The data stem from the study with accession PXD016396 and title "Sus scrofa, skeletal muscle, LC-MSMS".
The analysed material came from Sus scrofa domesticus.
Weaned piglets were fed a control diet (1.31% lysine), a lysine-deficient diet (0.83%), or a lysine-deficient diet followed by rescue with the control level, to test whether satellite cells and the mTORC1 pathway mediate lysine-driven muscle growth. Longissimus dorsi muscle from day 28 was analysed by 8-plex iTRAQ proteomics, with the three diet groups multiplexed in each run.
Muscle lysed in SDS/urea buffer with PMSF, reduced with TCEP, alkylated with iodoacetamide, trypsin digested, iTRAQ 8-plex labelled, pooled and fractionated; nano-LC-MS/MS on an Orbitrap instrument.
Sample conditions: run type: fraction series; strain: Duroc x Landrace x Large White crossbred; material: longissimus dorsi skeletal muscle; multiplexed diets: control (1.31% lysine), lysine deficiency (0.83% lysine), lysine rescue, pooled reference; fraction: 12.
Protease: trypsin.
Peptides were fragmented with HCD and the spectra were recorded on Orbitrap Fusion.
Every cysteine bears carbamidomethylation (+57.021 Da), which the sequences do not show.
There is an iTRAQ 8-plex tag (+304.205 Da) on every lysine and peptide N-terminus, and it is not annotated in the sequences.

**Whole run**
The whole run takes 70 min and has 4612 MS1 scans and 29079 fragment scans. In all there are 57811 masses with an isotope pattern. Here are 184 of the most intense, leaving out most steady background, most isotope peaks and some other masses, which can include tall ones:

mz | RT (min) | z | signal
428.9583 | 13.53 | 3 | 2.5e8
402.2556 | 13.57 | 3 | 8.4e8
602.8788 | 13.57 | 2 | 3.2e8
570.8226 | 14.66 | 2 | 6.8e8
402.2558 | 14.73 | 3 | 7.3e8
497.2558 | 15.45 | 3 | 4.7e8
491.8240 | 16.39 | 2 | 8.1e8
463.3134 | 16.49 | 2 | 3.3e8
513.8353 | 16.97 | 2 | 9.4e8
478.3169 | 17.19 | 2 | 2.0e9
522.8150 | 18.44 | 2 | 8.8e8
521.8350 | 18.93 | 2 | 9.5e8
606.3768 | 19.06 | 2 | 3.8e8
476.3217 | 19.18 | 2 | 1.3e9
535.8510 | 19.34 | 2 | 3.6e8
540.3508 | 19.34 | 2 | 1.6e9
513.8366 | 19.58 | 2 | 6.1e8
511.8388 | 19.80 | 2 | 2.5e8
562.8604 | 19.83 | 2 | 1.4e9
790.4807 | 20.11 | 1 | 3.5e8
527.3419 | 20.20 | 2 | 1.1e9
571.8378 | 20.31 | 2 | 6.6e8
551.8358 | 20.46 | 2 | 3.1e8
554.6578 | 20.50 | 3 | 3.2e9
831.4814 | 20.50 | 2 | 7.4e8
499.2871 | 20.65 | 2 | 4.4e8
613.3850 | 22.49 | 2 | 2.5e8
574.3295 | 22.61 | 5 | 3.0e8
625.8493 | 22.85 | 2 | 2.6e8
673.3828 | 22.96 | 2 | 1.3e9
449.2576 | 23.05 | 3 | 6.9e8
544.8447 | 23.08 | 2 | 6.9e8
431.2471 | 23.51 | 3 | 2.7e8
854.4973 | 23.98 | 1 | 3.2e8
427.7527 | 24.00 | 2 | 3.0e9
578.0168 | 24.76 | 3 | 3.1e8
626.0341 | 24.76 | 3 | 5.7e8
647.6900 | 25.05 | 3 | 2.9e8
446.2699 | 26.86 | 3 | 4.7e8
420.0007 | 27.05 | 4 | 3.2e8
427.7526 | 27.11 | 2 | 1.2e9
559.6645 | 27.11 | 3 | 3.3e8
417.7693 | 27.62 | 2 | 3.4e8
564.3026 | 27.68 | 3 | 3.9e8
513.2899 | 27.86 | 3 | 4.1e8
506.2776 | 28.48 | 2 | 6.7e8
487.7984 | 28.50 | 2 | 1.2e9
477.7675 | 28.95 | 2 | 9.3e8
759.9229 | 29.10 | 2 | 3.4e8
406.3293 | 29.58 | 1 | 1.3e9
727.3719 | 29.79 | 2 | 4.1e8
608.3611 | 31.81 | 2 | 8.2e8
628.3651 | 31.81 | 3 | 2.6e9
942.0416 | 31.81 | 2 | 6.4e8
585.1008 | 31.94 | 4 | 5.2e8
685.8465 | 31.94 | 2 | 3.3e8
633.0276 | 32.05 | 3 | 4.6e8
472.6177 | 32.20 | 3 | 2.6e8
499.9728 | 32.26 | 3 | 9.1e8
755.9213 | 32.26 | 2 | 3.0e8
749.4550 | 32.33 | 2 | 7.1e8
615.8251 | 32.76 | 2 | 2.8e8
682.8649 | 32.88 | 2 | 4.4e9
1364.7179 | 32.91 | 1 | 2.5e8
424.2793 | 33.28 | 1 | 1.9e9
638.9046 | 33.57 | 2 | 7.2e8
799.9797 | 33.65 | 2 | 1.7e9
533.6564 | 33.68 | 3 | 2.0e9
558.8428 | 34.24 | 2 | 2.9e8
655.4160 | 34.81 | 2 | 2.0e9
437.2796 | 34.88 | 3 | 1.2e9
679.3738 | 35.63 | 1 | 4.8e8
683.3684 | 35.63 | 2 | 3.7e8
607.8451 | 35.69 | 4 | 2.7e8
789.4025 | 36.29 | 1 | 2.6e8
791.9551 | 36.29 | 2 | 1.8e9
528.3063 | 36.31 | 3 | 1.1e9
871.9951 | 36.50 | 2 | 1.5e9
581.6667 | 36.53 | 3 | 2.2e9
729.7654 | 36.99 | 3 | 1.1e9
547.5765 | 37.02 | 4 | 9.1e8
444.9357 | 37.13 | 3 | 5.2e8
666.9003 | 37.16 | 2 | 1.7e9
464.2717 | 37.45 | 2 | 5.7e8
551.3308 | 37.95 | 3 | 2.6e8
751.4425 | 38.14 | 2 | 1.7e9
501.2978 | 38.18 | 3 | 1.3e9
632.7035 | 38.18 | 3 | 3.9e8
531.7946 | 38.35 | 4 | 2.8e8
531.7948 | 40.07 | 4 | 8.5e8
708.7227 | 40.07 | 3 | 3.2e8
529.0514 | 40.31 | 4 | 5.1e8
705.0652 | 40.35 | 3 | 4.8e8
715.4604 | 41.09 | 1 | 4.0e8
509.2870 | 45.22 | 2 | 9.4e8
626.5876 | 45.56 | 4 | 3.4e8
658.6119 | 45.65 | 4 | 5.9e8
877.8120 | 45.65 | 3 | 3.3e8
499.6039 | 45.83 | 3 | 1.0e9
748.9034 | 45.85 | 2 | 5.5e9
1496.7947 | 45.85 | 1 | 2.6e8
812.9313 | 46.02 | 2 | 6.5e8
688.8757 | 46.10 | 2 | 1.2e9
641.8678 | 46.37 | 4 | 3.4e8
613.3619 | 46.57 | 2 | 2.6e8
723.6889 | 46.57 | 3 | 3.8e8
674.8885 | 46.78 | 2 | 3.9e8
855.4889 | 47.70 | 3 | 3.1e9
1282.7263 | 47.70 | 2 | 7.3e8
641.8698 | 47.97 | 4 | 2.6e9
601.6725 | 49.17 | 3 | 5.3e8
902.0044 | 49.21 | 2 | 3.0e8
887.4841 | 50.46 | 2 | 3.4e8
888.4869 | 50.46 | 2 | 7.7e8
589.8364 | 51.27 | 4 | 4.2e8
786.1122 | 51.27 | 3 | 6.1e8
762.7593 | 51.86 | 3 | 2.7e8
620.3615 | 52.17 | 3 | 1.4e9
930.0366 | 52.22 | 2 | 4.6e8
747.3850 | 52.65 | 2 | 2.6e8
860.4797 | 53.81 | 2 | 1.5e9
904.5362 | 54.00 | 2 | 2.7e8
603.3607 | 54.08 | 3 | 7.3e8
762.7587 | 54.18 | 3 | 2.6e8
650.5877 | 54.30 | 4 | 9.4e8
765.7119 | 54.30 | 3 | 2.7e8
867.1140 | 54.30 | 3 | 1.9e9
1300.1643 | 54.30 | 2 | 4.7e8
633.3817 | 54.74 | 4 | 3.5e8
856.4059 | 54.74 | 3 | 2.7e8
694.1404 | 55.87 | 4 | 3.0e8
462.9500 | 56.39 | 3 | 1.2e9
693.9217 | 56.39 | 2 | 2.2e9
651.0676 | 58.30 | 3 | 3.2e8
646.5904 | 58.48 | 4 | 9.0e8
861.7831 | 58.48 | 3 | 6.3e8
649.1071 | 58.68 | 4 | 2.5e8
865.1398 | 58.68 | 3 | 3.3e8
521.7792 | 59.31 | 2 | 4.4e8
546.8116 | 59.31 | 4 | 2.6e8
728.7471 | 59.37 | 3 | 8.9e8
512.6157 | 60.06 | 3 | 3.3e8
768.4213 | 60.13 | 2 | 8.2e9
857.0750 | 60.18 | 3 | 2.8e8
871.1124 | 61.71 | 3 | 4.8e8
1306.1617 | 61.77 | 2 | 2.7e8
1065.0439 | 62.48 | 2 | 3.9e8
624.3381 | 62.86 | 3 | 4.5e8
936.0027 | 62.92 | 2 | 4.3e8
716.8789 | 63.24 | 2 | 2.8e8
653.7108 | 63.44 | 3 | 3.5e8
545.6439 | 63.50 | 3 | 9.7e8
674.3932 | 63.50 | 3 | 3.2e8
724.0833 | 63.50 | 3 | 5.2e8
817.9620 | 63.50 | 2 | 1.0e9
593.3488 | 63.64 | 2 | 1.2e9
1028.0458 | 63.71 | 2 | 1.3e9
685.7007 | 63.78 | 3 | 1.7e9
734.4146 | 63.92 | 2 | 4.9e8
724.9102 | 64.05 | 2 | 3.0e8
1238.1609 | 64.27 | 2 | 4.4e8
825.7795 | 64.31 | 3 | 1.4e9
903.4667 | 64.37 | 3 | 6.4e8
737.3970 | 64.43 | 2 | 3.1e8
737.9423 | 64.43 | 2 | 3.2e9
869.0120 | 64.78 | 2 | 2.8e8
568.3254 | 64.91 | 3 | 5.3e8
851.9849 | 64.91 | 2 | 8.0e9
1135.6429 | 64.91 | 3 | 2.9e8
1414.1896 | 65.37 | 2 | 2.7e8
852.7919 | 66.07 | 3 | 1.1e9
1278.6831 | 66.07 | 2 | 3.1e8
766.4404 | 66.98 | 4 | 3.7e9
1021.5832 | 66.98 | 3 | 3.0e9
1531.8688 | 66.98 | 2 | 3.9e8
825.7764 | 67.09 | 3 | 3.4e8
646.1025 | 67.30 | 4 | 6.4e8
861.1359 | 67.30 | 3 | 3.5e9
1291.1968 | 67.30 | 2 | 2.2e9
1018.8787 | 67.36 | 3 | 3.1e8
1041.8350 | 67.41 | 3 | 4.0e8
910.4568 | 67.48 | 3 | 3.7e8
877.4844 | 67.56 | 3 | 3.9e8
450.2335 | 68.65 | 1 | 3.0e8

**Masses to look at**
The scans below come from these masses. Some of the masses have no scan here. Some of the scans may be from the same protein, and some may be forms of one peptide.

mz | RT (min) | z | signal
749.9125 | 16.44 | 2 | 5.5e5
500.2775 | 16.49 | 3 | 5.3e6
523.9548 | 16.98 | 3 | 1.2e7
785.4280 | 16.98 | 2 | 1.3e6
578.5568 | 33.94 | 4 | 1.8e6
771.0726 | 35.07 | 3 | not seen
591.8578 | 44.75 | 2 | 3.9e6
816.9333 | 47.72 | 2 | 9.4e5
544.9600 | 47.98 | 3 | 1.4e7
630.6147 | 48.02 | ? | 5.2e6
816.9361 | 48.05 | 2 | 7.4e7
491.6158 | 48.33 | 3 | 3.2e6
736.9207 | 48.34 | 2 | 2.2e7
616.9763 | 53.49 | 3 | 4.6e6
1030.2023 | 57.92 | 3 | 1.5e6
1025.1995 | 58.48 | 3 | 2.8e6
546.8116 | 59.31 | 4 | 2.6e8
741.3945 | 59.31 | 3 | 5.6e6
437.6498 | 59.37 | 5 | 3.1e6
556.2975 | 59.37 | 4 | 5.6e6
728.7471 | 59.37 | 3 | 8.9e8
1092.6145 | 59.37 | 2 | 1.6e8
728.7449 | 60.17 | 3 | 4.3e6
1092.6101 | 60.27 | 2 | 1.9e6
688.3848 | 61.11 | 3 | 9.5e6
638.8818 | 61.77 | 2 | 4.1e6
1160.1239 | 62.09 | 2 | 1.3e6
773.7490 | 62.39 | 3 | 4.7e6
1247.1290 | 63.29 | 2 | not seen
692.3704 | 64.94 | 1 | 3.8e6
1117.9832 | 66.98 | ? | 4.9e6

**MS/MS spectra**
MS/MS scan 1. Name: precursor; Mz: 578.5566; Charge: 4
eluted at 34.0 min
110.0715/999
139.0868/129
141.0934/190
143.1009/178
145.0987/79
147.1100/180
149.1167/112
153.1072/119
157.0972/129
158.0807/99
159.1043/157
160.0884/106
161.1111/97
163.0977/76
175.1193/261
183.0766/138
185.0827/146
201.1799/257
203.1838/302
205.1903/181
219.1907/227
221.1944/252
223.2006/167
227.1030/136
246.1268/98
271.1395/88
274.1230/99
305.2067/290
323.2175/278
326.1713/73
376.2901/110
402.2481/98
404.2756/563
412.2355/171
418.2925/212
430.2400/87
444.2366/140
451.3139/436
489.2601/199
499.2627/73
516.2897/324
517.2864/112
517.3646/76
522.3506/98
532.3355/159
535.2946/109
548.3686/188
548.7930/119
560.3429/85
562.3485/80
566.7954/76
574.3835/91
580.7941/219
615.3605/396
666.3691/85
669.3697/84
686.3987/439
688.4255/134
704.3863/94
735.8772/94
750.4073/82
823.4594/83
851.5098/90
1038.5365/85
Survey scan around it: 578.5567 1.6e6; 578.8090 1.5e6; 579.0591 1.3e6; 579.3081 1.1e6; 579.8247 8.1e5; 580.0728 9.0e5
Annotation:
175.1193  y1 +R
402.2481  y4 +GVA
516.2897  y5 +N
615.3605  y6 +V
686.3987  y7 +A
823.4594  y8 +H
412.2355  y8(2+)
1038.5365  y11 +AGS
418.2925  b1 +I
532.3355  b2 +N
750.4073  b4 +M(ox)A
444.2366  b5(2+) +H
580.7941  b7(2+) +LC
499.2627  y5-NH3
669.3697  y7-NH3
735.8772  b11-H2O(2+)
271.1395  internal VNG
110.0715  H immonium
Putative peptide: INM(ox)AHLCIAGSHAVNGVAR
Certainty: 0.99
From: Alpha-1,4 glucan phosphorylase (A0A8D2C2H4)

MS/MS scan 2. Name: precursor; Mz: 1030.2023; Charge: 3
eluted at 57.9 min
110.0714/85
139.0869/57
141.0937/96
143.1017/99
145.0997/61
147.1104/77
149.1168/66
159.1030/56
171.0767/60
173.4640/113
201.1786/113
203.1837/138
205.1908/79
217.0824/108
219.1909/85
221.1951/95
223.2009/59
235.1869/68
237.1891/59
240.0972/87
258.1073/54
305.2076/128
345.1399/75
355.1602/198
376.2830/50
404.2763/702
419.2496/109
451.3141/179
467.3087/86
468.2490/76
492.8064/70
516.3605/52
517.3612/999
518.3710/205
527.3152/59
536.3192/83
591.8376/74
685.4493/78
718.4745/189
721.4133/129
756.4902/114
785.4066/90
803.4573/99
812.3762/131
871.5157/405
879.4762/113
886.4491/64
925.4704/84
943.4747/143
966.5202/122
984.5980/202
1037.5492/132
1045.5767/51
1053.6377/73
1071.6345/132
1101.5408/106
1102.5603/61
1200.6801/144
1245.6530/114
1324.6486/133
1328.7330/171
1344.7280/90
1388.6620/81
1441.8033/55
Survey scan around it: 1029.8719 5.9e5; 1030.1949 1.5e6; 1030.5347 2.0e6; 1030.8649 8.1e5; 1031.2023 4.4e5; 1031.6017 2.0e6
Annotation:
451.3141  y1 +K
785.4066  y4 +GNM(diox)
886.4491  y5 +T
943.4747  y6 +G
1101.5408  y8 +AS
1388.6620  y11 +GTE
404.2763  b1 +V
517.3612  b2 +I
685.4493  b4 +PA
756.4902  b5 +A
871.5157  b6 +D
984.5980  b7 +L
1071.6345  b8 +S
1200.6801  b9 +E
1328.7330  b10 +Q
1441.8033  b11 +I
925.4704  y6-H2O
1053.6377  b8-H2O
376.2830  a1
217.0824  internal SE
240.0972  internal EQ-H2O
258.1073  internal EQ
345.1399  internal SEQ
355.1602  internal PAAD
305.2076  intact tag
Putative peptide: VIPAADLSEQISTAGTEASGTGNM(diox)K
Certainty: 0.85
Runners-up: anything else (0.15)
From: Alpha-1,4 glucan phosphorylase (A0A8D2C2H4)

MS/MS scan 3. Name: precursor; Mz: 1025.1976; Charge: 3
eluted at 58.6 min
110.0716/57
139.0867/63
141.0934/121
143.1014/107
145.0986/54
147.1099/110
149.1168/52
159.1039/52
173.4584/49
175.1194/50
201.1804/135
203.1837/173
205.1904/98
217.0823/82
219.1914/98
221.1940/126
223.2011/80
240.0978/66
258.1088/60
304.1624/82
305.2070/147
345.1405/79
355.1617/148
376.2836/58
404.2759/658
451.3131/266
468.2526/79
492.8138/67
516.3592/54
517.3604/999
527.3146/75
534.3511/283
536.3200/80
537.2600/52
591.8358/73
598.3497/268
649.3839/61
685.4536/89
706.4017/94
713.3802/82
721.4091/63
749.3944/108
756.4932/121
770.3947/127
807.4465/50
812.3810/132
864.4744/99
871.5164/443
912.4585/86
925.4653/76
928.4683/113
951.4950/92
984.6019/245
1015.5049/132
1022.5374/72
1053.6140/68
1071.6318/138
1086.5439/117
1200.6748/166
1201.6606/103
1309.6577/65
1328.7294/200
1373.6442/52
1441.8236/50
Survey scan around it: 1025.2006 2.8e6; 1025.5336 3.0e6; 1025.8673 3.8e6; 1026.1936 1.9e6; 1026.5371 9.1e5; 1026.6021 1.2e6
Compared with scan 2, this peptide measures about 15.01 Da lighter. The peaks in common include that scan's b5, b6, b7, b8, b9, b10, b11 and y1. Moved by the same mass: that scan's y4 to 770.3947, y6 to 928.4683, y8 to 1086.5439, y11 to 1373.6442.
Annotation:
451.3131  y1 +K
598.3497  y2 +M(ox)
713.3802  y3 +N(deam)
770.3947  y4 +G
928.4683  y6 +GT
1015.5049  y7 +S
1086.5439  y8 +A
1373.6442  y11 +GTE
404.2759  b1 +V
517.3604  b2 +I
685.4536  b4 +PA
756.4932  b5 +A
871.5164  b6 +D
984.6019  b7 +L
1071.6318  b8 +S
1200.6748  b9 +E
1328.7294  b10 +Q
1441.8236  b11 +I
534.3511  y2-CH4SO
649.3839  y3-CH4SO
706.4017  y4-CH4SO
807.4465  y5-CH4SO
864.4744  y6-CH4SO
1022.5374  y8-CH4SO
1309.6577  y11-CH4SO
1053.6140  b8-H2O
376.2836  a1
217.0823  internal SE
240.0978  internal EQ-H2O
258.1088  internal EQ
345.1405  internal SEQ
355.1617  internal PAAD
Putative peptide: VIPAADLSEQISTAGTEASGTGN(deam)M(ox)K
Certainty: 0.99
From: Alpha-1,4 glucan phosphorylase (A0A8D2C2H4)

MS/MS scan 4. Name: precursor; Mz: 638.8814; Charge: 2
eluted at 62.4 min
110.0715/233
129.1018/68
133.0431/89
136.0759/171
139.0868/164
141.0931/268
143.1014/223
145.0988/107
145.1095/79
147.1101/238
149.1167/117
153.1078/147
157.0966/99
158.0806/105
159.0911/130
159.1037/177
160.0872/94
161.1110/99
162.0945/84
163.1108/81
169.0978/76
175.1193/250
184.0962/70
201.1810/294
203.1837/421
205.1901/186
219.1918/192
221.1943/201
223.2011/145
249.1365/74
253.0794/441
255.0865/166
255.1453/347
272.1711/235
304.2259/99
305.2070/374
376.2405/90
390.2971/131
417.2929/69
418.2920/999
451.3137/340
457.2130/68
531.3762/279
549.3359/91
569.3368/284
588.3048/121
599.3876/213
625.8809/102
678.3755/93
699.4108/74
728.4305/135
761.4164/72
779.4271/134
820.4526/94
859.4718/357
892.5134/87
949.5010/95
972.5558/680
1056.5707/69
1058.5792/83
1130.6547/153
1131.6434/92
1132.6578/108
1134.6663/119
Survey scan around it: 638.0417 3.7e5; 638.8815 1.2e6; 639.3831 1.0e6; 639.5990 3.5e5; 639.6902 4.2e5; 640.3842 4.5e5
Annotation:
175.1193  y1 +R
272.1711  y2 +P
599.3876  y5 +TLL
728.4305  y6 +E
859.4718  y7 +M
418.2920  b1 +L
549.3359  b2 +M
678.3755  b3 +E
779.4271  b4 +T
892.5134  b5 +L
255.1453  y2-NH3
761.4164  b4-H2O
390.2971  a1
Putative peptide: LMETLLPR
Certainty: 0.99
From: Alpha-1,4 glucan phosphorylase (A0A8D2C2H4)

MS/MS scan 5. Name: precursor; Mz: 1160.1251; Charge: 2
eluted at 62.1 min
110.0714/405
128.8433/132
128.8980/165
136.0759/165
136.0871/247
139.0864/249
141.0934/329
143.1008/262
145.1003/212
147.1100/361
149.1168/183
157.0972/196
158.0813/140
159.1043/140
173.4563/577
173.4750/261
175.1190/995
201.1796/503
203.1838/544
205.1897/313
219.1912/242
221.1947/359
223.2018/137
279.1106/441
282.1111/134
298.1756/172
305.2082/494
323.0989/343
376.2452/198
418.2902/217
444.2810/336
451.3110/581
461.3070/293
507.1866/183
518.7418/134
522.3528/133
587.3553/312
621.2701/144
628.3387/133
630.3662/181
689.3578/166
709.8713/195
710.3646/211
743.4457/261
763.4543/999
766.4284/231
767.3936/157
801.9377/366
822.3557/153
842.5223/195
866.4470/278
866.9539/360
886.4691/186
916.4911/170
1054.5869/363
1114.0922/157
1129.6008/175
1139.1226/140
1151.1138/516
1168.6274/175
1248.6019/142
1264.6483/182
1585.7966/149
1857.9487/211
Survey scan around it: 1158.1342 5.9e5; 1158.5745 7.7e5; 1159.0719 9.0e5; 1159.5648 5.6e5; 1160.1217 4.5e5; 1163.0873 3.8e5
Annotation:
175.1190  y1 +R
587.3553  y5
1054.5869  y10
1168.6274  y11 +N
1857.9487  y16
461.3070  b1 +R
1264.6483  b7
709.8713  b9(2+) +PG
801.9377  b11(2+) +LA
866.4470  b12(2+) +E
630.3662  b2-NH3
743.4457  b3-NH3
842.5223  b4-NH3
1151.1138  p-NH3(2+)
866.9539  b12(2+) 13C
Putative peptide: RWLVMCNPGLAEVIAER picked at isotope +1
Certainty: 0.85
Runners-up: anything else (0.15)
From: Alpha-1,4 glucan phosphorylase (A0A8D2C2H4)

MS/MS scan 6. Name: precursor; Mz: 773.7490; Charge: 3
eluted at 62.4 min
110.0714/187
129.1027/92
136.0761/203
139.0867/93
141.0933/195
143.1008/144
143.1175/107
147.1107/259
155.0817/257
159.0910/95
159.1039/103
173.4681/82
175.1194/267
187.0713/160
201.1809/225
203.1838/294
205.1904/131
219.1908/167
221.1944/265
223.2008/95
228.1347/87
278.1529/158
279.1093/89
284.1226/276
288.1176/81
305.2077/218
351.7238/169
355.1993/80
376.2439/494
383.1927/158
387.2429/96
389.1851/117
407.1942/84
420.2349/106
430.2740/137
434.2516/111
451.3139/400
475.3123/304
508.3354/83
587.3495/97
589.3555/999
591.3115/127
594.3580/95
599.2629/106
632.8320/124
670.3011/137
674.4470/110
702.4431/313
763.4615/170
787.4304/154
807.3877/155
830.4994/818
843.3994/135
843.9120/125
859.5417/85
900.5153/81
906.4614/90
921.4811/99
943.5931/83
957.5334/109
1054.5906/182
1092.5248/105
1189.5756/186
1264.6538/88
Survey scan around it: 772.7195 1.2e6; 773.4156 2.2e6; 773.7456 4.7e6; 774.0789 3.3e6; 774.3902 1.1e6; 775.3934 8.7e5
Annotation:
175.1194  y1 +R
587.3495  y5
787.4304  y7 +AE
900.5153  y8 +L
957.5334  y9 +G
1054.5906  y10 +P
859.5417  b4
430.2740  b4(2+)
1264.6538  b7 +MCN
632.8320  b7(2+)
159.0910  W immonium
Putative peptide: RWLVMCNPGLAEVIAER picked at isotope +1
Certainty: 0.90
From: Alpha-1,4 glucan phosphorylase (A0A8D2C2H4)

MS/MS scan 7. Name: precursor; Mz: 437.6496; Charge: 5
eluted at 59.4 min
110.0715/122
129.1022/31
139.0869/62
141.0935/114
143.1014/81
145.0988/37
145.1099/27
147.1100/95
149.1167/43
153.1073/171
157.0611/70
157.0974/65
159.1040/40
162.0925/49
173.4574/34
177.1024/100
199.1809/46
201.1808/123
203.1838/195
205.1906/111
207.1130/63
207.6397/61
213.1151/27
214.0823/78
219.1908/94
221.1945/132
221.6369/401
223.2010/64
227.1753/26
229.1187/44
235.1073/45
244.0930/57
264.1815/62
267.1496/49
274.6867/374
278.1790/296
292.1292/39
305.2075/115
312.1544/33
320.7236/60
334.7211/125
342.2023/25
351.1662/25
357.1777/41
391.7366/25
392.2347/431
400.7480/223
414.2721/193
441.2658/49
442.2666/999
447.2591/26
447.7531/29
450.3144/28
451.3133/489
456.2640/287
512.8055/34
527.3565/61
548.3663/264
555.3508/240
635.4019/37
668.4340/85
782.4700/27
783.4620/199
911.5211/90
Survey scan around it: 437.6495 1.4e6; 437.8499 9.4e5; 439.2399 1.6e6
Annotation:
451.3133  y1 +K
548.3663  y2 +P
274.6867  y2(2+)
635.4019  y3 +S
782.4700  y4 +F
391.7366  y4(2+)
442.2666  b1 +H
221.6369  b1(2+)
555.3508  b2 +I
278.1790  b2(2+)
668.4340  b3 +I
334.7211  b3(2+)
783.4620  b4 +D
392.2347  b4(2+)
911.5211  b5 +Q
456.2640  b5(2+)
512.8055  b6(2+) +L
447.2591  b5-H2O(2+)
447.7531  b5-NH3(2+)
414.2721  a1
527.3565  a2
199.1809  internal II-CO
207.1130  internal FS-CO
227.1753  internal II
229.1187  internal ID
235.1073  internal FS
244.0930  internal DQ
292.1292  internal SGF
342.2023  internal IID
110.0715  H immonium
Putative peptide: HIIDQLSSGFFSPK
Certainty: 0.99
From: Alpha-1,4 glucan phosphorylase (A0A8D2C2H4)

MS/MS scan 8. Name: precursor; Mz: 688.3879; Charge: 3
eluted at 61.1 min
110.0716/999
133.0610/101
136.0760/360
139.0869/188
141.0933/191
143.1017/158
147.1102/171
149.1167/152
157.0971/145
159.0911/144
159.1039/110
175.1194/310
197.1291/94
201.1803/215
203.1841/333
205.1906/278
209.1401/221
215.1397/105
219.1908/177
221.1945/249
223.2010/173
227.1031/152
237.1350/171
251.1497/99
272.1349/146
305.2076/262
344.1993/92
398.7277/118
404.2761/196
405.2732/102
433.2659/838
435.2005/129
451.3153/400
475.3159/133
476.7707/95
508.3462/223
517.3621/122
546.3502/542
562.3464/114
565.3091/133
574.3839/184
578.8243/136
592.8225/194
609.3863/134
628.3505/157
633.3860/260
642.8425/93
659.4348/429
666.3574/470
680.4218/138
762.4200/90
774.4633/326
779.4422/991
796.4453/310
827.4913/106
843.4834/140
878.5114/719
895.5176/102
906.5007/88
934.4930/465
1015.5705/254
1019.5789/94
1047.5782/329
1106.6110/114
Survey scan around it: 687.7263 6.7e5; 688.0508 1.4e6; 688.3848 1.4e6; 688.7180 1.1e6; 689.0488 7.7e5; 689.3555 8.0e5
Annotation:
175.1194  y1 +R
565.3091  y4 +LYN
666.3574  y5 +T
779.4422  y6 +I
878.5114  y7 +V
1015.5705  y8 +H
433.2659  b1 +Q
546.3502  b2 +L
659.4348  b3 +L
774.4633  b4 +N(deam)
934.4930  b5 +C
1047.5782  b6 +L
592.8225  b7(2+) +H
272.1349  y2-NH3
435.2005  y3-NH3
762.4200  y6-NH3
405.2732  a1
906.5007  a5
1019.5789  a6
197.1291  internal IT-H2O
209.1401  internal HV-CO
215.1397  internal IT
237.1350  internal HV
251.1497  internal LH
110.0716  H immonium
136.0760  Y immonium
Putative peptide: QLLN(deam)CLHVITLYNR picked at isotope +1
Certainty: 0.90
From: Alpha-1,4 glucan phosphorylase (A0A8D2C2H4)

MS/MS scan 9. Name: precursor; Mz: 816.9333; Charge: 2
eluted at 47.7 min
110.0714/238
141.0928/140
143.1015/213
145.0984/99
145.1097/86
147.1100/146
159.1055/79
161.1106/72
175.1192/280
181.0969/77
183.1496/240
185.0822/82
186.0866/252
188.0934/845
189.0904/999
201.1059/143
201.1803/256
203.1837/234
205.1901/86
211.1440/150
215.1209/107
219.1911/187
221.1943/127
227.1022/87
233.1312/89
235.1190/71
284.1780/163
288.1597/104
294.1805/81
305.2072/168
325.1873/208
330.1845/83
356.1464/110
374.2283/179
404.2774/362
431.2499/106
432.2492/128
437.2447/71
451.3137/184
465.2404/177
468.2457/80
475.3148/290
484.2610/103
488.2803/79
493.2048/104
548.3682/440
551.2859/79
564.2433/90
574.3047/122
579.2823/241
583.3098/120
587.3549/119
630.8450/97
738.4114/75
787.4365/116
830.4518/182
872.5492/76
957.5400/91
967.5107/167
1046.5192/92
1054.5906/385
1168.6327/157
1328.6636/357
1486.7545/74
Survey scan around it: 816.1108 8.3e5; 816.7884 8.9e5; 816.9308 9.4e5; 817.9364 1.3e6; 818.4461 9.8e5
Annotation:
175.1192  y1 +R
488.2803  y4 +IAE
587.3549  y5 +V
787.4365  y7 +AE
957.5400  y9 +GL
1054.5906  y10 +P
1168.6327  y11 +N
465.2404  b1 +C
579.2823  b2 +N
1046.5192  b7
437.2447  a1
551.2859  a2
Putative peptide: CNPGLAEVIAER
Certainty: 0.99
From: Alpha-1,4 glucan phosphorylase (A0A8D2C2H4)

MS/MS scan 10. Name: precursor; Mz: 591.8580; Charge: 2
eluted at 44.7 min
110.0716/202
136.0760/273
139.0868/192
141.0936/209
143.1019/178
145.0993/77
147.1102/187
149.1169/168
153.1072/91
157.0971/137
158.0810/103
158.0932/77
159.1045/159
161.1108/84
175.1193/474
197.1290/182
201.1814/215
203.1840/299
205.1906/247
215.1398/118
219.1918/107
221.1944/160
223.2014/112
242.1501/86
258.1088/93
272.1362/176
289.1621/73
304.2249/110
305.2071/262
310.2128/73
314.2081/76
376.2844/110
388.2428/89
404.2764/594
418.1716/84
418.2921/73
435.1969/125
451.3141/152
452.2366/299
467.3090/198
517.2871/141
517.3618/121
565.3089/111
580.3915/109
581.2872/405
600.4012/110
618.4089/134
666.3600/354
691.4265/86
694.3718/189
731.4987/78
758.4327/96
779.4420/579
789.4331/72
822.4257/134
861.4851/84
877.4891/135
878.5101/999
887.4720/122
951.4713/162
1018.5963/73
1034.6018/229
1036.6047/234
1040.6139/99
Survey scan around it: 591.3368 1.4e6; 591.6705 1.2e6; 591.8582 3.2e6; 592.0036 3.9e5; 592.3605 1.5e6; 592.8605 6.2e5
Annotation:
175.1193  y1 +R
289.1621  y2 +N
565.3089  y4 +LY
666.3600  y5 +T
779.4420  y6 +I
404.2764  b1 +V
517.3618  b2 +I
618.4089  b3 +T
731.4987  b4 +L
158.0932  y1-NH3
272.1362  y2-NH3
435.1969  y3-NH3
600.4012  b3-H2O
376.2844  a1
136.0760  Y immonium
Putative peptide: VITLYNR
Certainty: 0.99
From: Alpha-1,4 glucan phosphorylase (A0A8D2C2H4)

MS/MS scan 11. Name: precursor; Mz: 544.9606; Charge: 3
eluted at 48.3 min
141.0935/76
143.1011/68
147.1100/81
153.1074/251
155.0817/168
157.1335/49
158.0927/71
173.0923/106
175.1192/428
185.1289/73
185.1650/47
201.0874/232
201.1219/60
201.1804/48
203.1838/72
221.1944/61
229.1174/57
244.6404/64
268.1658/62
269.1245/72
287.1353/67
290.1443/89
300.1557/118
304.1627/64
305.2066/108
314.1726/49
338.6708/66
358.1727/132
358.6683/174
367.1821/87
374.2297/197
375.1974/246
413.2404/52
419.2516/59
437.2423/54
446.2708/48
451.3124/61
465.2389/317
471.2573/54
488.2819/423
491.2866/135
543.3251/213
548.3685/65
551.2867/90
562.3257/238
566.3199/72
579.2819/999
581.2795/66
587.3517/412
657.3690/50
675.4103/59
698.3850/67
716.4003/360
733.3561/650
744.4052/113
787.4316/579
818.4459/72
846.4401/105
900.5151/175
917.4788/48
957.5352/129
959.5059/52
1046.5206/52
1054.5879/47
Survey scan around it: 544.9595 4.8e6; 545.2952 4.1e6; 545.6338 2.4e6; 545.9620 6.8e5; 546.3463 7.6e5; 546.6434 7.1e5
The same neutral mass as scan 9, in a different charge state. Shared peaks include scan 9's b2, b7, y1, y4, y5, y7, y9 and y10.
Annotation:
175.1192  y1 +R
304.1627  y2 +E
375.1974  y3 +A
488.2819  y4 +I
244.6404  y4(2+)
587.3517  y5 +V
716.4003  y6 +E
787.4316  y7 +A
900.5151  y8 +L
957.5352  y9 +G
1054.5879  y10 +P
465.2389  b1 +C
579.2819  b2 +N
733.3561  b4 +PG
846.4401  b5 +L
917.4788  b6 +A
1046.5206  b7 +E
158.0927  y1-NH3
287.1353  y2-NH3
358.1727  y3-NH3
471.2573  y4-NH3
698.3850  y6-H2O
437.2423  a1
551.2867  a2
818.4459  a5
155.0817  internal PG
157.1335  internal LA-CO
173.0923  internal AE-CO
185.1289  internal LA
201.0874  internal AE
201.1219  internal EV-CO
229.1174  internal EV
268.1658  internal PGL
269.1245  internal NPG
300.1557  internal AEV
314.1726  internal LAE
413.2404  internal LAEV
Putative peptide: CNPGLAEVIAER
Certainty: 0.99
From: Alpha-1,4 glucan phosphorylase (A0A8D2C2H4)

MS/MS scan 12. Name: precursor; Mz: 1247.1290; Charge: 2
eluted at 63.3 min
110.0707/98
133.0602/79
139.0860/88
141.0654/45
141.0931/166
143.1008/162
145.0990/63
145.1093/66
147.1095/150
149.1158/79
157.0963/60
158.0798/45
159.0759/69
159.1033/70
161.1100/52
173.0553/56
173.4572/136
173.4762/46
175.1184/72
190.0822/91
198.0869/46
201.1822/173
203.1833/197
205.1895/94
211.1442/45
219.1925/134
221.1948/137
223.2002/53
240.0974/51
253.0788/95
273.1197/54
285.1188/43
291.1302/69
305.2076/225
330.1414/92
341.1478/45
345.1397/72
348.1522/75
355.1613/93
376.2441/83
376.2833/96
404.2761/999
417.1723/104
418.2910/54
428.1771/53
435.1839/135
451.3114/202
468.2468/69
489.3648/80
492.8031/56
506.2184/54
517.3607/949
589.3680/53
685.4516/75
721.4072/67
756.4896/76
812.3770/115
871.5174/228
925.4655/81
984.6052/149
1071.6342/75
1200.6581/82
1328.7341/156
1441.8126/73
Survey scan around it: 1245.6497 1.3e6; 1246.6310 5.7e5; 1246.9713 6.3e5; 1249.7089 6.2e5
Compared with scan 2, this peptide measures about 595.34 Da lighter. Shared peaks include scan 2's b4, b5, b6, b7, b8, b9, b10 and b11.
Annotation:
133.0602  y1 +N
190.0822  y2 +G
291.1302  y3 +T
348.1522  y4 +G
435.1839  y5 +S
506.2184  y6 +A
404.2761  b1 +V
517.3607  b2 +I
685.4516  b4 +PA
756.4896  b5 +A
871.5174  b6 +D
984.6052  b7 +L
1071.6342  b8 +S
1200.6581  b9 +E
1328.7341  b10 +Q
1441.8126  b11 +I
173.0553  y2-NH3
273.1197  y3-H2O
330.1414  y4-H2O
417.1723  y5-H2O
376.2833  a1
489.3648  a2
141.0654  internal GT-H2O
159.0759  internal GT
211.1442  internal IP
345.1397  internal SEQ
355.1613  internal PAAD
468.2468  internal PAADL
Putative peptide: VIPAADLSEQISTAGTEASGTGN
Certainty: 0.99
From: Alpha-1,4 glucan phosphorylase (A0A8D2C2H4)

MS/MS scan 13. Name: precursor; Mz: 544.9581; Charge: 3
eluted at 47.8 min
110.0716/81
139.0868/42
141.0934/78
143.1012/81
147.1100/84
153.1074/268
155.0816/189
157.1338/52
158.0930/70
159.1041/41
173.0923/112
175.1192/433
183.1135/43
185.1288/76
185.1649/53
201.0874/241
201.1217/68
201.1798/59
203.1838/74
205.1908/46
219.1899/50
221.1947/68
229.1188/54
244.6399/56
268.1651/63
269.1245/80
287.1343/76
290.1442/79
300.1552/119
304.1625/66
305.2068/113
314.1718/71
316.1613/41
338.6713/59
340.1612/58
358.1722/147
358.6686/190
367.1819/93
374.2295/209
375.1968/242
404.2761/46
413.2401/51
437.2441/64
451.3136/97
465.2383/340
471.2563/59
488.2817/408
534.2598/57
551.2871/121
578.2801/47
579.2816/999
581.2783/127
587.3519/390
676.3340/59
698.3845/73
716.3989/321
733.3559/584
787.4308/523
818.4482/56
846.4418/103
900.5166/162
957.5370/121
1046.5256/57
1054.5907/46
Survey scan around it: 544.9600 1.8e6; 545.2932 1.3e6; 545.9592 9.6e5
Same neutral mass as scan 9, at another charge and at about the same time. The peaks in common include scan 9's b2, b7, y1, y4, y5, y7, y9 and y10.
Annotation:
175.1192  y1 +R
304.1625  y2 +E
375.1968  y3 +A
488.2817  y4 +I
587.3519  y5 +V
716.3989  y6 +E
787.4308  y7 +A
900.5166  y8 +L
957.5370  y9 +G
1054.5907  y10 +P
465.2383  b1 +C
579.2816  b2 +N
676.3340  b3 +P
733.3559  b4 +G
846.4418  b5 +L
1046.5256  b7 +AE
158.0930  y1-NH3
287.1343  y2-NH3
358.1722  y3-NH3
471.2563  y4-NH3
698.3845  y6-H2O
437.2441  a1
551.2871  a2
818.4482  a5
155.0816  internal PG
157.1338  internal LA-CO
173.0923  internal AE-CO
185.1288  internal LA
201.0874  internal AE
201.1217  internal EV-CO
229.1188  internal EV
268.1651  internal PGL
269.1245  internal NPG
300.1552  internal AEV
314.1718  internal LAE
413.2401  internal LAEV
Putative peptide: CNPGLAEVIAER
Certainty: 0.99
From: Alpha-1,4 glucan phosphorylase (A0A8D2C2H4)

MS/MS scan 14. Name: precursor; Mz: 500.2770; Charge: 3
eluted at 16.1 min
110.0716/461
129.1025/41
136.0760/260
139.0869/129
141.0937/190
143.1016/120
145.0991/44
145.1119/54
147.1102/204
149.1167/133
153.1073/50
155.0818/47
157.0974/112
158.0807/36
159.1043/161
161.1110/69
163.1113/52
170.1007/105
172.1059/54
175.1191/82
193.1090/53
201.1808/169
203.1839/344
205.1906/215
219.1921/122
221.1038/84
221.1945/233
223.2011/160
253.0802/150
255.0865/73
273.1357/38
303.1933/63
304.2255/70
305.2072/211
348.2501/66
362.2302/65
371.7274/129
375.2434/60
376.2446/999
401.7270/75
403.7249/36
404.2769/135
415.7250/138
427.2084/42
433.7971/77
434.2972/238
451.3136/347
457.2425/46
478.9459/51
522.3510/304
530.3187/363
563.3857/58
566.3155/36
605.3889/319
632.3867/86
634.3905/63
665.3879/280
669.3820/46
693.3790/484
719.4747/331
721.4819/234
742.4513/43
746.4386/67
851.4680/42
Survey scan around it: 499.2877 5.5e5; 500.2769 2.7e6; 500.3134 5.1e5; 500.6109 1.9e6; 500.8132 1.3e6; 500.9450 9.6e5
Annotation:
451.3136  y1 +K
522.3510  y2 +A
669.3820  y3 +M(ox)
403.7249  y4(2+) +H
376.2446  b1 +A
530.3187  b3 +PG
693.3790  b4 +Y
415.7250  b5(2+) +H
605.3889  y3-CH4SO
371.7274  y4-CH4SO(2+)
348.2501  a1
665.3879  a4
478.9459  p-CH4SO(3+)
110.0716  H immonium
136.0760  Y immonium
305.2072  intact tag
Putative peptide: APGYHM(ox)AK
Certainty: 0.99
From: Alpha-1,4 glucan phosphorylase (A0A8D2C2H4)

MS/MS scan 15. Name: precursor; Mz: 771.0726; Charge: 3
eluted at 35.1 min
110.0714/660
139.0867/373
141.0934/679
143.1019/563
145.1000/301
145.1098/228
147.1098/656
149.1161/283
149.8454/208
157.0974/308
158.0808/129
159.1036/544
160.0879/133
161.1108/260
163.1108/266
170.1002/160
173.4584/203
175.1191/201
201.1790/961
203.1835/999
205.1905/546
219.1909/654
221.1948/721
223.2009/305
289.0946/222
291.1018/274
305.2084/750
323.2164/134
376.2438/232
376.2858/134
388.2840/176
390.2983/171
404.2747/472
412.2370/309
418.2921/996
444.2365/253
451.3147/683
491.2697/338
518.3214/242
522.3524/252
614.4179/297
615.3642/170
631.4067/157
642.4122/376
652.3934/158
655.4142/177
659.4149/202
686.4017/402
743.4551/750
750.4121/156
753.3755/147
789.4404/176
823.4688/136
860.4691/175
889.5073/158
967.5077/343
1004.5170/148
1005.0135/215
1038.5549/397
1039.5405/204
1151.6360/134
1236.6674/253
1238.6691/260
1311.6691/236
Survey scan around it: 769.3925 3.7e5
Same neutral mass as scan 1, in a different charge state. Recurring here: scan 1's b4, b5(2+), y1, y6, y7, y8, y8(2+) and y11.
Annotation:
175.1191  y1 +R
615.3642  y6
686.4017  y7 +A
823.4688  y8 +H
412.2370  y8(2+)
967.5077  y10 +GS
1038.5549  y11 +A
1151.6360  y12 +I
1311.6691  y13 +C
418.2921  b1 +I
750.4121  b4 +NM(ox)A
444.2365  b5(2+) +H
390.2983  a1
110.0714  H immonium
Putative peptide: INM(ox)AHLCIAGSHAVNGVAR
Certainty: 0.99
From: Alpha-1,4 glucan phosphorylase (A0A8D2C2H4)

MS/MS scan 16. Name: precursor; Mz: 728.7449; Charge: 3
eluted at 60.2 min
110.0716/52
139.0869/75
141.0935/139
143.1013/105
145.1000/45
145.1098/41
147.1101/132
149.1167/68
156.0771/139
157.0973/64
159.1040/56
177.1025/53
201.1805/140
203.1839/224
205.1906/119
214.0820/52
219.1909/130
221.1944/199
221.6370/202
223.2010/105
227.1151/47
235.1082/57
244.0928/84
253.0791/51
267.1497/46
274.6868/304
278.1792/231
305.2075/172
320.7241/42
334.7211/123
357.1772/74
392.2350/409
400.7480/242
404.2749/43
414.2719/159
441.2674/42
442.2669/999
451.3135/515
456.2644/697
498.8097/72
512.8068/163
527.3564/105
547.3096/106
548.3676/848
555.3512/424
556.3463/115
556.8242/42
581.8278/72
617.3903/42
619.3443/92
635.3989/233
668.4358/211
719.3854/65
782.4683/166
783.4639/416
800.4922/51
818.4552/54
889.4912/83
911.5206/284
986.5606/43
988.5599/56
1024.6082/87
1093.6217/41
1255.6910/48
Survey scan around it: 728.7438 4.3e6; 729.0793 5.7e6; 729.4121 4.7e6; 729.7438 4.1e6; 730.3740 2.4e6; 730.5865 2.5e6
Same neutral mass as scan 7, in a different charge state. Shared peaks include scan 7's b5, b5(2+), b6(2+), y1, y2, y2(2+), y3 and y4.
Annotation:
451.3135  y1 +K
548.3676  y2 +P
274.6868  y2(2+)
635.3989  y3 +S
782.4683  y4 +F
986.5606  y6 +GF
442.2669  b1 +H
221.6370  b1(2+)
555.3512  b2 +I
278.1792  b2(2+)
668.4358  b3 +I
334.7211  b3(2+)
783.4639  b4 +D
392.2350  b4(2+)
911.5206  b5 +Q
456.2644  b5(2+)
1024.6082  b6 +L
512.8068  b6(2+)
1255.6910  b9 +SSG
617.3903  y3-H2O
1093.6217  b7-H2O
547.3096  b7-H2O(2+)
619.3443  b9-H2O(2+)
414.2719  a1
527.3564  a2
235.1082  internal FS
244.0928  internal DQ
357.1772  internal IDQ
110.0716  H immonium
Putative peptide: HIIDQLSSGFFSPK
Certainty: 0.99
From: Alpha-1,4 glucan phosphorylase (A0A8D2C2H4)

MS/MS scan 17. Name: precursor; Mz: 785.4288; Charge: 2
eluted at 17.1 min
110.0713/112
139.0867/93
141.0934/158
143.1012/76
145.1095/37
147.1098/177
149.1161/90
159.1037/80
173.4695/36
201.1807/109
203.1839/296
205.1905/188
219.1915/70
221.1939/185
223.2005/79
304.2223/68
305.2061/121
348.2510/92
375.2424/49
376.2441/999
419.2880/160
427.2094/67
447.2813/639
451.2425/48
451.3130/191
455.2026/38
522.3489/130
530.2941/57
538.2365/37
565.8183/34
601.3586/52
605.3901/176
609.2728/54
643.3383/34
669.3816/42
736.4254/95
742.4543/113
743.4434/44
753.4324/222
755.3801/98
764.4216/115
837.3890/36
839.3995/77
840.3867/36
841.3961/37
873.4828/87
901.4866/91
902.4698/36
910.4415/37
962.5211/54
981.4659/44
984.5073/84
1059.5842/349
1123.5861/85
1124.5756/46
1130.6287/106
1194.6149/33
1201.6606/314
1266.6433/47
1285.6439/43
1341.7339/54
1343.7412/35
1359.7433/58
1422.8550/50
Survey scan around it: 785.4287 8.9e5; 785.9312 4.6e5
Against scan 14, the neutral mass is about 71.03 Da heavier. Shared peaks include that scan's b1, y1, y2 and y3. Shifted by that mass, divided by the ion's charge: that scan's b3 to 601.3586 (b4 here), b4 to 764.4216 (b5 here), b5(2+) to 451.2425 (b6(2+) here).
Annotation:
451.3130  y1 +K
522.3489  y2 +A
669.3816  y3 +M(ox)
1123.5861  y7
1194.6149  y8 +A
376.2441  b1 +A
447.2813  b2 +A
601.3586  b4 +PG
764.4216  b5 +Y
901.4866  b6 +H
451.2425  b6(2+)
605.3901  y3-CH4SO
1059.5842  y7-CH4SO
984.5073  b7-CH4SO
348.2510  a1
419.2880  a2
736.4254  a5
873.4828  a6
753.4324  p-CH4SO(2+)
455.2026  internal PGYH
110.0713  H immonium
Putative peptide: AAPGYHM(ox)AK
Certainty: 0.99
From: Alpha-1,4 glucan phosphorylase (A0A8D2C2H4)

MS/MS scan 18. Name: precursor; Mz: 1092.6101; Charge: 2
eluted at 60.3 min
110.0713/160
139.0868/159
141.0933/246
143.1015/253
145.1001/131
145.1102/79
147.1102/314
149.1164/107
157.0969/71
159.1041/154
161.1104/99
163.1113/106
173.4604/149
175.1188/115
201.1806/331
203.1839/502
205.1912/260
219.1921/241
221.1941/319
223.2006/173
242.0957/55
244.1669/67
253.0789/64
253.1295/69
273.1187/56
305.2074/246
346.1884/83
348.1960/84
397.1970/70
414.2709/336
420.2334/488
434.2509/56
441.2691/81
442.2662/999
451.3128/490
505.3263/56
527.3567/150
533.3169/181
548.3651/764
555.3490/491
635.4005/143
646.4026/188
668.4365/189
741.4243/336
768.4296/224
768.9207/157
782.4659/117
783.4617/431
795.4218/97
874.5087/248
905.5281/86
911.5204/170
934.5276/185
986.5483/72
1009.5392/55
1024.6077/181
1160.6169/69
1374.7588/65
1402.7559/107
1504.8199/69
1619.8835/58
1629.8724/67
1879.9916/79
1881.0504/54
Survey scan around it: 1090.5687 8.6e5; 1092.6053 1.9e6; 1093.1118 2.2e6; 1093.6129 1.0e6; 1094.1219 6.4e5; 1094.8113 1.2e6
The same neutral mass as scan 7, in a different charge state. Recurring here: that scan's b2, b3, b4, b5, y1, y2, y3 and y4.
Annotation:
451.3128  y1 +K
548.3651  y2 +P
635.4005  y3 +S
782.4659  y4 +F
986.5483  y6 +GF
1160.6169  y8 +SS
1629.8724  y12
442.2662  b1 +H
555.3490  b2 +I
668.4365  b3 +I
783.4617  b4 +D
911.5204  b5 +Q
1024.6077  b6 +L
1402.7559  b10
414.2709  a1
527.3567  a2
1374.7588  a10
110.0713  H immonium
Putative peptide: HIIDQLSSGFFSPK
Certainty: 0.99
From: Alpha-1,4 glucan phosphorylase (A0A8D2C2H4)

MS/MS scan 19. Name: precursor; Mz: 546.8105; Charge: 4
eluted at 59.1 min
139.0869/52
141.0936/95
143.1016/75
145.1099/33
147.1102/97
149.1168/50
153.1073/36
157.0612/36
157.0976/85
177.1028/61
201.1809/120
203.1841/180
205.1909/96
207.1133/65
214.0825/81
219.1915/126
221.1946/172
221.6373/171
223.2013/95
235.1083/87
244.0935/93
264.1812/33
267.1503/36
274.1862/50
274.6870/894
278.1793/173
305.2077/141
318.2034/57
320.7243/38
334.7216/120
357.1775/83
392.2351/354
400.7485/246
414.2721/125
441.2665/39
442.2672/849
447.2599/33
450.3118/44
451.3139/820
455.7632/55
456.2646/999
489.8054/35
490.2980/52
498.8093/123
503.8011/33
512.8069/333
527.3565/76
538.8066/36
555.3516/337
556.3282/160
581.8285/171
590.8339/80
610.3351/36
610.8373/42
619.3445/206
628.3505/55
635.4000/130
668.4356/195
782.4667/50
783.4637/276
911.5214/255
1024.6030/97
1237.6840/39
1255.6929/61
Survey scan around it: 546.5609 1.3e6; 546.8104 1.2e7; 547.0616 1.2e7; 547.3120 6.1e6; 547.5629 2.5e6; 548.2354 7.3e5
The same neutral mass as scan 16, at another charge. Recurring here: scan 16's b5(2+), b6, b6(2+), b9, y1, y2(2+), y3 and y4.
Annotation:
451.3139  y1 +K
274.6870  y2(2+) +P
635.4000  y3 +S
318.2034  y3(2+)
782.4667  y4 +F
442.2672  b1 +H
221.6373  b1(2+)
555.3516  b2 +I
278.1793  b2(2+)
668.4356  b3 +I
334.7216  b3(2+)
783.4637  b4 +D
392.2351  b4(2+)
911.5214  b5 +Q
456.2646  b5(2+)
1024.6030  b6 +L
512.8069  b6(2+)
556.3282  b7(2+) +S
1255.6929  b9 +SG
628.3505  b9(2+)
447.2599  b5-H2O(2+)
503.8011  b6-H2O(2+)
590.8339  b8-H2O(2+)
1237.6840  b9-H2O
619.3445  b9-H2O(2+)
414.2721  a1
527.3565  a2
207.1133  internal FS-CO
235.1083  internal FS
244.0935  internal DQ
357.1775  internal IDQ
Putative peptide: HIIDQLSSGFFSPK
Certainty: 0.99
From: Alpha-1,4 glucan phosphorylase (A0A8D2C2H4)

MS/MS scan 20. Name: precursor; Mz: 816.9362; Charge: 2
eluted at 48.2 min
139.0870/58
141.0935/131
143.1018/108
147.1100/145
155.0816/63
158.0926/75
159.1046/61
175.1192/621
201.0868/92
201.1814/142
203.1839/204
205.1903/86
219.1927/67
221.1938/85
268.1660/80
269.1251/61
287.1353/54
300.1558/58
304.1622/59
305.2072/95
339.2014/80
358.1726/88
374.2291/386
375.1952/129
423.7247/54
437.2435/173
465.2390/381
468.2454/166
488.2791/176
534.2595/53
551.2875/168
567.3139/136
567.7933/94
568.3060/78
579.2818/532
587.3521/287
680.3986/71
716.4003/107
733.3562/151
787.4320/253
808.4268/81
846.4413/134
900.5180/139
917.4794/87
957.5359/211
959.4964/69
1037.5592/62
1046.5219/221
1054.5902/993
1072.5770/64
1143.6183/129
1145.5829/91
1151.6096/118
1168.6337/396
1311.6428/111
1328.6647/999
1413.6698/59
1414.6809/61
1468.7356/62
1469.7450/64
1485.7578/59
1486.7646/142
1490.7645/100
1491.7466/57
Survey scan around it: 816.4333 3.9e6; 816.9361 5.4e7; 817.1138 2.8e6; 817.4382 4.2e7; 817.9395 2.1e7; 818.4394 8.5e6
The same neutral mass as scan 11, at another charge and at about the same time. Shared peaks include that scan's y3, y4, y5, y6, y7, y8, y9 and y10.
Annotation:
175.1192  y1 +R
304.1622  y2 +E
375.1952  y3 +A
488.2791  y4 +I
587.3521  y5 +V
716.4003  y6 +E
787.4320  y7 +A
900.5180  y8 +L
957.5359  y9 +G
1054.5902  y10 +P
1168.6337  y11 +N
465.2390  b1 +C
579.2818  b2 +N
733.3562  b4 +PG
846.4413  b5 +L
917.4794  b6 +A
1046.5219  b7 +E
1145.5829  b8 +V
158.0926  y1-NH3
287.1353  y2-NH3
358.1726  y3-NH3
1037.5592  y10-NH3
1151.6096  y11-NH3
437.2435  a1
551.2875  a2
808.4268  p-NH3(2+)
155.0816  internal PG
201.0868  internal AE
268.1660  internal PGL
269.1251  internal NPG
300.1558  internal AEV
339.2014  internal PGLA
468.2454  internal PGLAE
567.3139  internal PGLAEV
Putative peptide: CNPGLAEVIAER
Certainty: 0.99
From: Alpha-1,4 glucan phosphorylase (A0A8D2C2H4)

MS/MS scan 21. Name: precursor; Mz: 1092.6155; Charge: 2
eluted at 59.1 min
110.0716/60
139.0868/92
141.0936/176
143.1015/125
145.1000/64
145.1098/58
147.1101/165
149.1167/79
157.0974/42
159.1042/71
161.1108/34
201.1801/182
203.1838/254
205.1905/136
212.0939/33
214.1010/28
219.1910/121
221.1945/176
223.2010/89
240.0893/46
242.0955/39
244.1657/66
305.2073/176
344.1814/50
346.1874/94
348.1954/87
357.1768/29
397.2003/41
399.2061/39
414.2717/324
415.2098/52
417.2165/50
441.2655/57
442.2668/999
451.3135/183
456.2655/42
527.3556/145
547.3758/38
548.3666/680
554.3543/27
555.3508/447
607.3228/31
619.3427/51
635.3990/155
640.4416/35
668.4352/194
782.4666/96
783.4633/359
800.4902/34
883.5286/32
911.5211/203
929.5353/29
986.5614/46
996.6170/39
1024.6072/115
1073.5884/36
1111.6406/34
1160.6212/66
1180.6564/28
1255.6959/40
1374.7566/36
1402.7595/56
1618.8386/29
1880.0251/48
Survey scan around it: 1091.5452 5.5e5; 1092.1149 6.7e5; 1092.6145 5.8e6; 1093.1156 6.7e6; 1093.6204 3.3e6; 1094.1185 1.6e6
Same neutral mass as scan 19, at another charge and at about the same time. Recurring here: scan 19's b3, b4, b5, b6, b9, y1, y3 and y4.
Annotation:
451.3135  y1 +K
548.3666  y2 +P
635.3990  y3 +S
782.4666  y4 +F
929.5353  y5 +F
986.5614  y6 +G
1073.5884  y7 +S
1160.6212  y8 +S
442.2668  b1 +H
555.3508  b2 +I
668.4352  b3 +I
783.4633  b4 +D
911.5211  b5 +Q
1024.6072  b6 +L
1111.6406  b7 +S
1255.6959  b9 +SG
1402.7595  b10 +F
1180.6564  b8-H2O
619.3427  b9-H2O(2+)
1618.8386  b12-H2O
414.2717  a1
527.3556  a2
640.4416  a3
883.5286  a5
1374.7566  a10
357.1768  internal IDQ
110.0716  H immonium
Putative peptide: HIIDQLSSGFFSPK
Certainty: 0.99
From: Alpha-1,4 glucan phosphorylase (A0A8D2C2H4)

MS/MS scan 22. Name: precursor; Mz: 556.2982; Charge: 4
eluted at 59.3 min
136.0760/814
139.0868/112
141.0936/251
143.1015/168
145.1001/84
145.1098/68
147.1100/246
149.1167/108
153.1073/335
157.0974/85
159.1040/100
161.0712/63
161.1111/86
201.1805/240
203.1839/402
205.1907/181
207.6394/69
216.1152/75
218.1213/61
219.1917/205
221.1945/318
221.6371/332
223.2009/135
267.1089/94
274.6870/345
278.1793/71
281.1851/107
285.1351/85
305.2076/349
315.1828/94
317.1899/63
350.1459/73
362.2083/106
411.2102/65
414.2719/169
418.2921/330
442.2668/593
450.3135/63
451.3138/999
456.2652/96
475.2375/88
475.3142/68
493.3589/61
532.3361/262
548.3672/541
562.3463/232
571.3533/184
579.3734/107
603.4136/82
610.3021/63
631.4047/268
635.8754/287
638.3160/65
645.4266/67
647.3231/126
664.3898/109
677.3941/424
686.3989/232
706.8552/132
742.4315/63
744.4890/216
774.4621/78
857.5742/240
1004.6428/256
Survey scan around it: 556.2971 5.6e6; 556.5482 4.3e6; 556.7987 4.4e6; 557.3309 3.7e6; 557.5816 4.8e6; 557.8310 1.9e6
Relative to scan 21, the neutral mass is about 37.95 Da heavier. Shared peaks include scan 21's b1, y1 and y2.
Annotation:
451.3138  y1 +K
548.3672  y2 +P
274.6870  y2(2+)
442.2668  b1 +H
221.6371  b1(2+)
278.1793  b2(2+) +I
411.2102  b4(2+) +ID(ca)
475.2375  b5(2+) +Q
647.3231  b9(2+)
456.2652  y5-H2O(2+)
610.3021  b8-NH3(2+)
638.3160  b9-H2O(2+)
414.2719  a1
305.2076  intact tag
Putative peptide: HIIDQLSSGFFSPK and a calcium ion in place of two protons (+37.947 Da), position not fixed by the fragments
Certainty: 0.90
From: Alpha-1,4 glucan phosphorylase (A0A8D2C2H4)

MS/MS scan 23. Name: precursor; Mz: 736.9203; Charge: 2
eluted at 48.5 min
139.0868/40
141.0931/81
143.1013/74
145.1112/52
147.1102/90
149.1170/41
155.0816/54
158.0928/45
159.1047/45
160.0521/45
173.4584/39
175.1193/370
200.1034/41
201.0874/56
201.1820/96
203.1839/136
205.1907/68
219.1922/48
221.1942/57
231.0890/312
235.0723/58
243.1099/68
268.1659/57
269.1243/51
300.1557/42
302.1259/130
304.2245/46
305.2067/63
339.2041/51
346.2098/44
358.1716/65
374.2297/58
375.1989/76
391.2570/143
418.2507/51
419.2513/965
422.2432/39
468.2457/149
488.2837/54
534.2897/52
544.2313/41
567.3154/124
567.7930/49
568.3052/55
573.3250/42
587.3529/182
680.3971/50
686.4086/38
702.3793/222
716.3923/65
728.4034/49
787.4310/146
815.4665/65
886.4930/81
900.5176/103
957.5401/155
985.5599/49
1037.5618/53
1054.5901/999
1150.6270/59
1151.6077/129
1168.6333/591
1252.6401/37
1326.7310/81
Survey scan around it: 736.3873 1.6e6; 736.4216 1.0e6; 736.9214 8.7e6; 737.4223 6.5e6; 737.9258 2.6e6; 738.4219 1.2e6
Relative to scan 9, this peptide measures about 160.03 Da lighter. Shared peaks include scan 9's y1, y4, y5, y7, y9 and y10. Shifted by that mass: that scan's b2 to 419.2513 (b1 here), b7 to 886.4930 (b6 here).
Annotation:
175.1193  y1 +R
375.1989  y3 +AE
488.2837  y4 +I
587.3529  y5 +V
716.3923  y6 +E
787.4310  y7 +A
900.5176  y8 +L
957.5401  y9 +G
1054.5901  y10 +P
419.2513  b1 +N
573.3250  b3 +PG
686.4086  b4 +L
886.4930  b6 +AE
985.5599  b7 +V
158.0928  y1-NH3
358.1716  y3-NH3
1037.5618  y10-NH3
391.2570  a1
728.4034  p-NH3(2+)
155.0816  internal PG
201.0874  internal AE
268.1659  internal PGL
300.1557  internal AEV
339.2041  internal PGLA
468.2457  internal PGLAE
567.3154  internal PGLAEV
Putative peptide: NPGLAEVIAER
Certainty: 0.99
From: Alpha-1,4 glucan phosphorylase (A0A8D2C2H4)

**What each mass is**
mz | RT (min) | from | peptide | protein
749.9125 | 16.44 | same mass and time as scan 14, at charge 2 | APGYHM(ox)AK | Alpha-1,4 glucan phosphorylase (A0A8D2C2H4)
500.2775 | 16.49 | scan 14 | APGYHM(ox)AK | Alpha-1,4 glucan phosphorylase (A0A8D2C2H4)
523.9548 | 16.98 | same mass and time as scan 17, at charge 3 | AAPGYHM(ox)AK | Alpha-1,4 glucan phosphorylase (A0A8D2C2H4)
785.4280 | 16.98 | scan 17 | AAPGYHM(ox)AK | Alpha-1,4 glucan phosphorylase (A0A8D2C2H4)
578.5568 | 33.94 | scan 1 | INM(ox)AHLCIAGSHAVNGVAR | Alpha-1,4 glucan phosphorylase (A0A8D2C2H4)
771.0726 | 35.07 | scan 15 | INM(ox)AHLCIAGSHAVNGVAR | Alpha-1,4 glucan phosphorylase (A0A8D2C2H4)
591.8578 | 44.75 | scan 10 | VITLYNR | Alpha-1,4 glucan phosphorylase (A0A8D2C2H4)
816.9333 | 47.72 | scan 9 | CNPGLAEVIAER | Alpha-1,4 glucan phosphorylase (A0A8D2C2H4)
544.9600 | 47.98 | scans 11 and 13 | CNPGLAEVIAER | Alpha-1,4 glucan phosphorylase (A0A8D2C2H4)
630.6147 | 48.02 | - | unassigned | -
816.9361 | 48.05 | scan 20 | CNPGLAEVIAER | Alpha-1,4 glucan phosphorylase (A0A8D2C2H4)
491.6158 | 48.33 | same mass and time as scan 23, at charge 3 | NPGLAEVIAER | Alpha-1,4 glucan phosphorylase (A0A8D2C2H4)
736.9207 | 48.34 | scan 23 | NPGLAEVIAER | Alpha-1,4 glucan phosphorylase (A0A8D2C2H4)
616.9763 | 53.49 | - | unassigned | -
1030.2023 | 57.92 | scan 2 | VIPAADLSEQISTAGTEASGTGNM(diox)K | Alpha-1,4 glucan phosphorylase (A0A8D2C2H4)
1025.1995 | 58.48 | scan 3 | VIPAADLSEQISTAGTEASGTGN(deam)M(ox)K | Alpha-1,4 glucan phosphorylase (A0A8D2C2H4)
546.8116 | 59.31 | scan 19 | HIIDQLSSGFFSPK | Alpha-1,4 glucan phosphorylase (A0A8D2C2H4)
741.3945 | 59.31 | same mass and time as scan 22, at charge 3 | HIIDQLSSGFFSPK with a calcium ion in place of two protons (+37.947 Da); the site is not settled | Alpha-1,4 glucan phosphorylase (A0A8D2C2H4)
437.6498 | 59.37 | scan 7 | HIIDQLSSGFFSPK | Alpha-1,4 glucan phosphorylase (A0A8D2C2H4)
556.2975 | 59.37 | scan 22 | HIIDQLSSGFFSPK plus a calcium ion in place of two protons (+37.947 Da), site not determined | Alpha-1,4 glucan phosphorylase (A0A8D2C2H4)
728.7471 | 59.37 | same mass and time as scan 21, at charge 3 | HIIDQLSSGFFSPK | Alpha-1,4 glucan phosphorylase (A0A8D2C2H4)
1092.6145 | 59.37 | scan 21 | HIIDQLSSGFFSPK | Alpha-1,4 glucan phosphorylase (A0A8D2C2H4)
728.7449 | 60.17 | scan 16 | HIIDQLSSGFFSPK | Alpha-1,4 glucan phosphorylase (A0A8D2C2H4)
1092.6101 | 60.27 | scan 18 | HIIDQLSSGFFSPK | Alpha-1,4 glucan phosphorylase (A0A8D2C2H4)
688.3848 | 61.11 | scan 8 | QLLN(deam)CLHVITLYNR picked at isotope +1 | Alpha-1,4 glucan phosphorylase (A0A8D2C2H4)
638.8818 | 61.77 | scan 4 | LMETLLPR | Alpha-1,4 glucan phosphorylase (A0A8D2C2H4)
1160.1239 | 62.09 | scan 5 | RWLVMCNPGLAEVIAER picked at isotope +1 | Alpha-1,4 glucan phosphorylase (A0A8D2C2H4)
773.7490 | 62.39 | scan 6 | RWLVMCNPGLAEVIAER picked at isotope +1 | Alpha-1,4 glucan phosphorylase (A0A8D2C2H4)
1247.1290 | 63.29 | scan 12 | VIPAADLSEQISTAGTEASGTGN | Alpha-1,4 glucan phosphorylase (A0A8D2C2H4)
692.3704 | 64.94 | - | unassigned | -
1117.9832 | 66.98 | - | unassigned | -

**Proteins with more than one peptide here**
- Scans 1, 2, 3, 4, 5, 6, 7, 8, 9, 10, 11, 12, 13, 14, 15, 16, 17, 18, 19, 20, 21, 22 and 23: 12 peptides of Alpha-1,4 glucan phosphorylase (A0A8D2C2H4). These scans cover residues 919-926, 967-985, 1018-1034, 1104-1117, 1137-1145, 1184-1208 and 1268-1281 of its 1369 residues.